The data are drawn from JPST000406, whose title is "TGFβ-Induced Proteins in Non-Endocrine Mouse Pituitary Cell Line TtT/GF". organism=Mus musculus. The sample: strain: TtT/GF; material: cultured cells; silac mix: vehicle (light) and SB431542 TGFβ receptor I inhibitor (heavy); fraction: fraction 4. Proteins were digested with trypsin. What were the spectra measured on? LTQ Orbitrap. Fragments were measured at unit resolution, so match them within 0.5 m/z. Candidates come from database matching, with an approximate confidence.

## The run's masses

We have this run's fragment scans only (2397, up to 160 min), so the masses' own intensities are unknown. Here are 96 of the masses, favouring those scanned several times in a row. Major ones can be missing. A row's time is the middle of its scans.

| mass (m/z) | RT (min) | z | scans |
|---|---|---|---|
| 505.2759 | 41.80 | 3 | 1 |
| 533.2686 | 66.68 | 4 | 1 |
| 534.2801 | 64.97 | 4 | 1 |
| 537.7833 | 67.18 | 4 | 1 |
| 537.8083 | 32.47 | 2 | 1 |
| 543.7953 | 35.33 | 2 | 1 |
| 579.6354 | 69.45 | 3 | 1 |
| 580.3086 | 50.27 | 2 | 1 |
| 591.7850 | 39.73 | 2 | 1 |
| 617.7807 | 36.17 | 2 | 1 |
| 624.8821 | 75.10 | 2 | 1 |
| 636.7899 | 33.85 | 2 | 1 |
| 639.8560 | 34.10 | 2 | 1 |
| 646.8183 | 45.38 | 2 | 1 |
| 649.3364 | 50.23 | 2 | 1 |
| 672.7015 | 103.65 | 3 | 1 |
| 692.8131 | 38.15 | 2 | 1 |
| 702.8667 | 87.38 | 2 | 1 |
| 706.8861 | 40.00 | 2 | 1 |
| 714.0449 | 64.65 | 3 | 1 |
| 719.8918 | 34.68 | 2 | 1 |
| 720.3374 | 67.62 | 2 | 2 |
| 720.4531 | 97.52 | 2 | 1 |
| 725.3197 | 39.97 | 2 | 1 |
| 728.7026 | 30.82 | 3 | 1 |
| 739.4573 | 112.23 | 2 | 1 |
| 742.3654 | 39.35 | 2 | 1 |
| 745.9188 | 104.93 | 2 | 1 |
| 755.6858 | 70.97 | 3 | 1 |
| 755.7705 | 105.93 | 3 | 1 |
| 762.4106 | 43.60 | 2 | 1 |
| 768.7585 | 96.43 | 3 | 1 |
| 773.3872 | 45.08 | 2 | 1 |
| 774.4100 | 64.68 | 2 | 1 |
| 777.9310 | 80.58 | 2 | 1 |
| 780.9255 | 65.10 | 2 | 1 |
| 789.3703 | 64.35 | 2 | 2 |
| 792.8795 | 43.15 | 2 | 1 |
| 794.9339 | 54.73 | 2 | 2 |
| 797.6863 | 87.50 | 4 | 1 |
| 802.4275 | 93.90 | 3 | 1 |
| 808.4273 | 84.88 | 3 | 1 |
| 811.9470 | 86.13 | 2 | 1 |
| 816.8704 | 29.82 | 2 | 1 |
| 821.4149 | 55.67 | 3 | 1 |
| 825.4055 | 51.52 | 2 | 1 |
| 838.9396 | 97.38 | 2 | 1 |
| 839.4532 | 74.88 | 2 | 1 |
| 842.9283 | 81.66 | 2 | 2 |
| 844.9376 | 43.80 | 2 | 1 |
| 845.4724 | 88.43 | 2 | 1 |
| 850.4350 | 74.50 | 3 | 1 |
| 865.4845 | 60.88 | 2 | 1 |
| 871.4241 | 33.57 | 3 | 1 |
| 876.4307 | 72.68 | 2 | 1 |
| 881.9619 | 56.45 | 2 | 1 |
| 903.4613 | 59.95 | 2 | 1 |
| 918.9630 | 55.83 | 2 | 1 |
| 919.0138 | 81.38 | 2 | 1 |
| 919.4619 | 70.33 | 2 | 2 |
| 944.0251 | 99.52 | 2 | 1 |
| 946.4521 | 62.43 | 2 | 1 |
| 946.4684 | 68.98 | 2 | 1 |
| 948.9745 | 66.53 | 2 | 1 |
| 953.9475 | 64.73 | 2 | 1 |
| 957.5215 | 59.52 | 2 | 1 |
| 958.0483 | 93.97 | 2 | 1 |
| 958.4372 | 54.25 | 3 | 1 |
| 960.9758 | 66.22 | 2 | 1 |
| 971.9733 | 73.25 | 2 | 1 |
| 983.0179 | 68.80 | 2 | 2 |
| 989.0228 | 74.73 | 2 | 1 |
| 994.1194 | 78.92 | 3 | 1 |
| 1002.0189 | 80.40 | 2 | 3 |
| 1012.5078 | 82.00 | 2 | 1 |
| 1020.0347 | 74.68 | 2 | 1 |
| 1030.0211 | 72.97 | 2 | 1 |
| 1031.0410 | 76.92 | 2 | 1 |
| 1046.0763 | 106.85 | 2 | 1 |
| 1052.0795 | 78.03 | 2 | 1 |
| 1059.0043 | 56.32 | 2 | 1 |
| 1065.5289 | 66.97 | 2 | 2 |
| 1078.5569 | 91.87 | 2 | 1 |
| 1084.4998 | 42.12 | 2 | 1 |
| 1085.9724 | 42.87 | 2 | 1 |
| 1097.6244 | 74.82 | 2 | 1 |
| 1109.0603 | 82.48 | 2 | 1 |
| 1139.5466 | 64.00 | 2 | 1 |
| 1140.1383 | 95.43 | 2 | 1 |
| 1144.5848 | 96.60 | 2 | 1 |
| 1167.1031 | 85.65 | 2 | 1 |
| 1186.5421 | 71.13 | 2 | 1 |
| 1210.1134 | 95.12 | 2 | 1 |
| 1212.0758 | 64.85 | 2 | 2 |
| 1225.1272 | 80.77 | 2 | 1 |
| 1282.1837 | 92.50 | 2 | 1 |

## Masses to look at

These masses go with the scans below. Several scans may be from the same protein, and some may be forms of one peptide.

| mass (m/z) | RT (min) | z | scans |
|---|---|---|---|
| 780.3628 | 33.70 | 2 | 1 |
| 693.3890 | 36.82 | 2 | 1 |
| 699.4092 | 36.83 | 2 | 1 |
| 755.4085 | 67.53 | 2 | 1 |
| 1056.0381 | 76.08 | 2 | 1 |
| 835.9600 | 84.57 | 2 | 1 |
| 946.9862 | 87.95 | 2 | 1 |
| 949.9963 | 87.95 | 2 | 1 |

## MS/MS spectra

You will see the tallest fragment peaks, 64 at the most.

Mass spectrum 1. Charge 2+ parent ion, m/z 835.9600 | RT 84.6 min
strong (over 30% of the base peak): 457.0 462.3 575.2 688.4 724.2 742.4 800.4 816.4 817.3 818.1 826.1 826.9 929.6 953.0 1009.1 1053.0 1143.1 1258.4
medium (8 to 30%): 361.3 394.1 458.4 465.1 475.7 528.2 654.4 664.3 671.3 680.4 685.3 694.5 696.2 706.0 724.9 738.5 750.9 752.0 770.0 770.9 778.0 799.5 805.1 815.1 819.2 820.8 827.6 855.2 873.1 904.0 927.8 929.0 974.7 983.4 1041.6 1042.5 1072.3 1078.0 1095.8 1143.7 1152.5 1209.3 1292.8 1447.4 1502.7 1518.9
Match: APDEDTLIQLLTHAK[Label:13C(6)]
ID confidence: almost certain, 99%
Source protein: Peptidyl-tRNA hydrolase 2, mitochondrial (Ptrh2, Q8R2Y8)
Fragment annotation: y8 (929.6), y14^2+ (800.4), y4 (462.3), y7 (816.4), y6 (688.4), y7 isotope (817.3), b7 (742.4), y5 (575.2), y13^2+ (752.0), b5 (528.2), y10 (1143.7), y7-NH3 (799.5), y9 (1042.5), y13 (1502.7), b9 (983.4), y12^2+ (694.5), b12-H2O (1292.8), b14 (1518.9), y3 (361.3)

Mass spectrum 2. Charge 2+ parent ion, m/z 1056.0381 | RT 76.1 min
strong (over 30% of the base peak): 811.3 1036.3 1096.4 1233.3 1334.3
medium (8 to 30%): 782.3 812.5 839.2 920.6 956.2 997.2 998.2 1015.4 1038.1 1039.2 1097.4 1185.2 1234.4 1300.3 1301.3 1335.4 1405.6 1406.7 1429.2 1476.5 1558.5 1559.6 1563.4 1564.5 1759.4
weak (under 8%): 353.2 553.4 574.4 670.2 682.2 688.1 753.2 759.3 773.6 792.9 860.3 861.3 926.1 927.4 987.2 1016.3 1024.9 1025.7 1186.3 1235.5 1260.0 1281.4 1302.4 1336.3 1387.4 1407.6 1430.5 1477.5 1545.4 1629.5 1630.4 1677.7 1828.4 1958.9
Match: SLAYLSAATHGLDEEAESLK[Label:13C(6)]
ID confidence: almost certain, 99%
Source protein: Coatomer subunit alpha (Copa, Q8CIE6)
Fragment annotation: y10 (1096.4), y12 (1334.3), y7 (811.3), y11 (1233.3), b13 (1300.3), b13 isotope (1301.3), y15 (1563.4), y13 (1405.6), b10-H2O (997.2), y12 isotope (1335.4), y10 isotope (1097.4), y15 isotope (1564.5), y13 isotope (1406.7), y17^2+ (920.6), y11 isotope (1234.4), b10 (1015.4), b15 (1558.5), y16^2+ (839.2), y18^2+ (956.2), b10-H2O isotope (998.2), b12 (1185.2), y15^2+ (782.3), b15 isotope (1559.6), y7 isotope (812.5), y14 (1476.5), y6 (682.2), y8 (926.1), a10 (987.2), y13-H2O (1387.4), y14 isotope (1477.5), b9-H2O (860.3), y3 (353.2), b12 isotope (1186.3), b7-H2O (688.1), y15-H2O (1545.4), b10 isotope (1016.3), b8-H2O (759.3), b19 (1958.9), b16 (1629.5), b16 isotope (1630.4), b9-H2O isotope (861.3)

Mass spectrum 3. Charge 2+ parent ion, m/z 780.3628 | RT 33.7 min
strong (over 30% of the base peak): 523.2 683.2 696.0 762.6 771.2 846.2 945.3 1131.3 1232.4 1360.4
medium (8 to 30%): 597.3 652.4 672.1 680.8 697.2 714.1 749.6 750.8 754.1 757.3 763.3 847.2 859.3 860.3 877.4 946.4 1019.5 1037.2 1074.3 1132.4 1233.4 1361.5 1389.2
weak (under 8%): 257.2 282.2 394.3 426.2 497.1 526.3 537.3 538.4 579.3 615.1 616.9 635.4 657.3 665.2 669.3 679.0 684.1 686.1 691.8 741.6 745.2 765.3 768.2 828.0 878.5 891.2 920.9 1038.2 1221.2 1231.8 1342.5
Match: AQGATGEVYC[Carbamidomethyl]PSGEK[Label:13C(6)]
ID confidence: almost certain, 99%
Source protein: Probable E3 ubiquitin-protein ligase IRF2BPL (Irf2bpl, Q8K3X4)
Fragment annotation: y7 (846.2), y6 (683.2), y5 (523.2), y8 (945.3), y11 (1232.4), y13 (1360.4), y10 (1131.3), precursor-H2O^2+ (771.2), b8 (714.1), b9-H2O (859.3), y7 isotope (847.2), b10-H2O (1019.5), b9 (877.4), b10 (1037.2), y13 isotope (1361.5), b7-H2O (597.3), y11 isotope (1233.4), y10 isotope (1132.4), b14-H2O (1389.2), y9 (1074.3), y12^2+ (652.4), y8 isotope (946.4), y13^2+ (680.8), b9 isotope (878.5), b7 (615.1), y13-H2O (1342.5), b12 (1221.2), b3 (257.2), y2 (282.2), b10 isotope (1038.2), y11^2+ (616.9), y4 (426.2), y6 isotope (684.1), y6-H2O (665.2)

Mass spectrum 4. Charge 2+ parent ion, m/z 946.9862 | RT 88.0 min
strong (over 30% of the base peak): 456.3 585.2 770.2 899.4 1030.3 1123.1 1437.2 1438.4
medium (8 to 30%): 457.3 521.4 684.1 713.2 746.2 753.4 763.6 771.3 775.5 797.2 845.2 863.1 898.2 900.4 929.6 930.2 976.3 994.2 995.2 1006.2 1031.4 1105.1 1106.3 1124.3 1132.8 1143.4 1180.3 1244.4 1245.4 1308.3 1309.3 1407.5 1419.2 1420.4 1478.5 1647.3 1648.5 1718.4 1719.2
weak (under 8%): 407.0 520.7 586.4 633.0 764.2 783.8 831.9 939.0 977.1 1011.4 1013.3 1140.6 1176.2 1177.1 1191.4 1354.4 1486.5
Match: LVSWYTLMEGQEPIAR
ID confidence: almost certain, 99%
Source protein: Ubiquitin carboxyl-terminal hydrolase 15 (Usp15, Q8R5H1)
Fragment annotation: y7 (770.2), y4 (456.3), b12 (1437.2), y8 (899.4), b12 isotope (1438.4), y5 (585.2), y9 (1030.3), b9 (1123.1), b11 (1308.3), y7 isotope (771.3), y11 (1244.4), b11 isotope (1309.3), y9 isotope (1031.4), y13^2+ (797.2), y4 isotope (457.3), b7-H2O (845.2), y8 isotope (900.4), b8 (994.2), y12 (1407.5), y6 (713.2), y10 (1143.4), y11 isotope (1245.4), b7 (863.1), b10 (1180.3), b8-H2O (976.3), b8 isotope (995.2), y5 isotope (586.4), b8-H2O isotope (977.1), y14-H2O^2+ (831.9), y9-NH3 (1013.3)

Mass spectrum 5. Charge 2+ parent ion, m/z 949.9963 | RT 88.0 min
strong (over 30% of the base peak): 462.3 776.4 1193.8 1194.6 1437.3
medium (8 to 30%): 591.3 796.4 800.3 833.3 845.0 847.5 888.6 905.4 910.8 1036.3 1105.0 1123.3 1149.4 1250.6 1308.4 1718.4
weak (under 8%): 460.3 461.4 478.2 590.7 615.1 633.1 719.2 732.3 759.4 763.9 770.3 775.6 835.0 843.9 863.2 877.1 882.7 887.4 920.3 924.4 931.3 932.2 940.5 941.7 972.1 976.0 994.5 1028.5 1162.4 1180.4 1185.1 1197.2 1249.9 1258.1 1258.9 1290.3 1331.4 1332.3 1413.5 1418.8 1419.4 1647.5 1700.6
Against scan 4, the neutral mass is about 6.02 Da heavier. Shared peaks include scan 4's b7, b8, b9, b10, b11 and b12. Shifted by that mass: scan 4's y4 to 462.3, y5 to 591.3, y6 to 719.2, y7 to 776.4, y8 to 905.4.
Match: LVSWYTLMEGQEPIAR[Label:13C(6)]
ID confidence: almost certain, 99%
Source protein: Ubiquitin carboxyl-terminal hydrolase 15 (Usp15, Q8R5H1)
Fragment annotation: y7 (776.4), b12 (1437.3), y4 (462.3), y8 (905.4), y9 (1036.3), y5 (591.3), b9 (1123.3), b11 (1308.4), y13^2+ (800.3), y11 (1250.6), y10 (1149.4), b15 (1718.4), y6 (719.2), y12 (1413.5), b12-H2O (1419.4), b14 (1647.5), b7 (863.2), b8 (994.5), b10 (1180.4), b11-H2O (1290.3), b15-H2O (1700.6), y14^2+ (843.9), b6-H2O (732.3), b10-H2O (1162.4)

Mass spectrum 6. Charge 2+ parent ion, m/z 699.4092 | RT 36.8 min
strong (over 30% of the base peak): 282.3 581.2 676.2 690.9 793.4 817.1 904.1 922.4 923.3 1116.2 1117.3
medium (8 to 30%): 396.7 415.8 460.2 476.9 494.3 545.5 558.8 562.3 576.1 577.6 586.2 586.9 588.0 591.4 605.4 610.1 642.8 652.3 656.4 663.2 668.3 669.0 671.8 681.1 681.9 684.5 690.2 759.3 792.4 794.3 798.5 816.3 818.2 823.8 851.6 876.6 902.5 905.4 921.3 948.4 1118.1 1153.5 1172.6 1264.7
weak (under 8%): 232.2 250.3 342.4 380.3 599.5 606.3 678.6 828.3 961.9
Match: LIDK[Label:13C(6)]EVISPDTR[Label:13C(6)]
ID confidence: almost certain, 99%
Source protein: NADH-cytochrome b5 reductase 3 (Cyb5r3, Q9DCN2)
Fragment annotation: y5 (581.2), y2 (282.3), y7 (793.4), y8 (922.4), y8 isotope (923.3), y4 (494.3), y10^2+ (586.2), b5 (605.4), precursor-H2O^2+ (690.2), y11^2+ (642.8), y10-H2O (1153.5), y7 isotope (794.3), b5 isotope (606.3), y3-NH3 (380.3)

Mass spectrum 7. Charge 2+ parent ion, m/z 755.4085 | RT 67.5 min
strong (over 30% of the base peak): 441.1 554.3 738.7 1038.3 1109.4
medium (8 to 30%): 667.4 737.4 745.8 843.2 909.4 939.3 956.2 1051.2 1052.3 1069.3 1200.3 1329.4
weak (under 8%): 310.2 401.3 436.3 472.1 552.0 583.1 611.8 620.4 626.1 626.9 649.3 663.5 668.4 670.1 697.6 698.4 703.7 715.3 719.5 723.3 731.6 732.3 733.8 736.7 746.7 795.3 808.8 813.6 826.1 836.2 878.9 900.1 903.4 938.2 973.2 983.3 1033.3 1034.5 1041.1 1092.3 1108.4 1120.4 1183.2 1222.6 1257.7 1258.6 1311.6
Match: SSLLAENQILMER[Label:13C(6)]
ID confidence: almost certain, 99%
Source protein: Protein Hook homolog 3 (Hook3, Q8BUK6)
Fragment annotation: y3 (441.1), y4 (554.3), y9 (1109.4), y8 (1038.3), b10 (1069.3), b9 (956.2), y5 (667.4), y7 (909.4), b10-NH3 (1052.3), b11 (1200.3), b8 (843.2), b9-NH3 (939.3), b12 (1329.4), y6 (795.3), y10^2+ (611.8), y5-H2O (649.3), b9-H2O (938.2), b12-H2O (1311.6), y10 (1222.6), b7 (715.3), y9-NH3 (1092.3), b6-H2O (583.1), b5 (472.1)

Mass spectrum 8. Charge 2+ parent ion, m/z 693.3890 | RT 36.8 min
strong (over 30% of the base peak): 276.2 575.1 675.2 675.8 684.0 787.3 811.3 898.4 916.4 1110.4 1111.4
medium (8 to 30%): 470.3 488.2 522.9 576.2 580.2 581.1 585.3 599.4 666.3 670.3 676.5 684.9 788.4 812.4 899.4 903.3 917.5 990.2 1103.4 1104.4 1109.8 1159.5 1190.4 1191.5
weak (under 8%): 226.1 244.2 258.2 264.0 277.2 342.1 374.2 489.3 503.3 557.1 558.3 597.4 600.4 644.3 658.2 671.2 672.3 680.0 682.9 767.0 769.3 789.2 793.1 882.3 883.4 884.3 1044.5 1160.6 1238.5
Match: LIDKEVISPDTR
ID confidence: almost certain, 99%
Source protein: NADH-cytochrome b5 reductase 3 (Cyb5r3, Q9DCN2)
Fragment annotation: y2 (276.2), b10 (1110.4), y5 (575.1), y7 (787.3), y8 (916.4), b7 (811.3), precursor-H2O^2+ (684.0), b10 isotope (1111.4), b8 (898.4), b5 (599.4), y4 (488.2), y8 isotope (917.5), y7 isotope (788.4), b5-H2O (581.1), y10^2+ (580.2), b7 isotope (812.4), y9^2+ (522.9), y5 isotope (576.2), b4 (470.3), y10 (1159.5), b8 isotope (899.4), a6 or y6-H2O (670.3), y7-H2O (769.3), y3-NH3 (374.2), b3 (342.1), y5-H2O (557.1), y10 isotope (1160.6), y9 (1044.5), b5 isotope (600.4), y4 isotope (489.3)

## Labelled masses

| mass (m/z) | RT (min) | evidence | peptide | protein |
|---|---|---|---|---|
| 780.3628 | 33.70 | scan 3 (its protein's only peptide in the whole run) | AQGATGEVYC[Carbamidomethyl]PSGEK[Label:13C(6)] | Irf2bpl (rests on one peptide) |
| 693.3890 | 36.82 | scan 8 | LIDKEVISPDTR | Cyb5r3 |
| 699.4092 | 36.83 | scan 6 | LIDK[Label:13C(6)]EVISPDTR[Label:13C(6)] | Cyb5r3 |
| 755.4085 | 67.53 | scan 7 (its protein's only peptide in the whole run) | SSLLAENQILMER[Label:13C(6)] | Hook3 (rests on one peptide) |
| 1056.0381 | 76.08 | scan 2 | SLAYLSAATHGLDEEAESLK[Label:13C(6)] | Copa |
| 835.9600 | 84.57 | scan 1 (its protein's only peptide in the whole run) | APDEDTLIQLLTHAK[Label:13C(6)] | Ptrh2 (rests on one peptide) |
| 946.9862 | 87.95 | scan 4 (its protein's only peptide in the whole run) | LVSWYTLMEGQEPIAR | Usp15 (rests on one peptide) |
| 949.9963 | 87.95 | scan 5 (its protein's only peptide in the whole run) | LVSWYTLMEGQEPIAR[Label:13C(6)] | Usp15 (rests on one peptide) |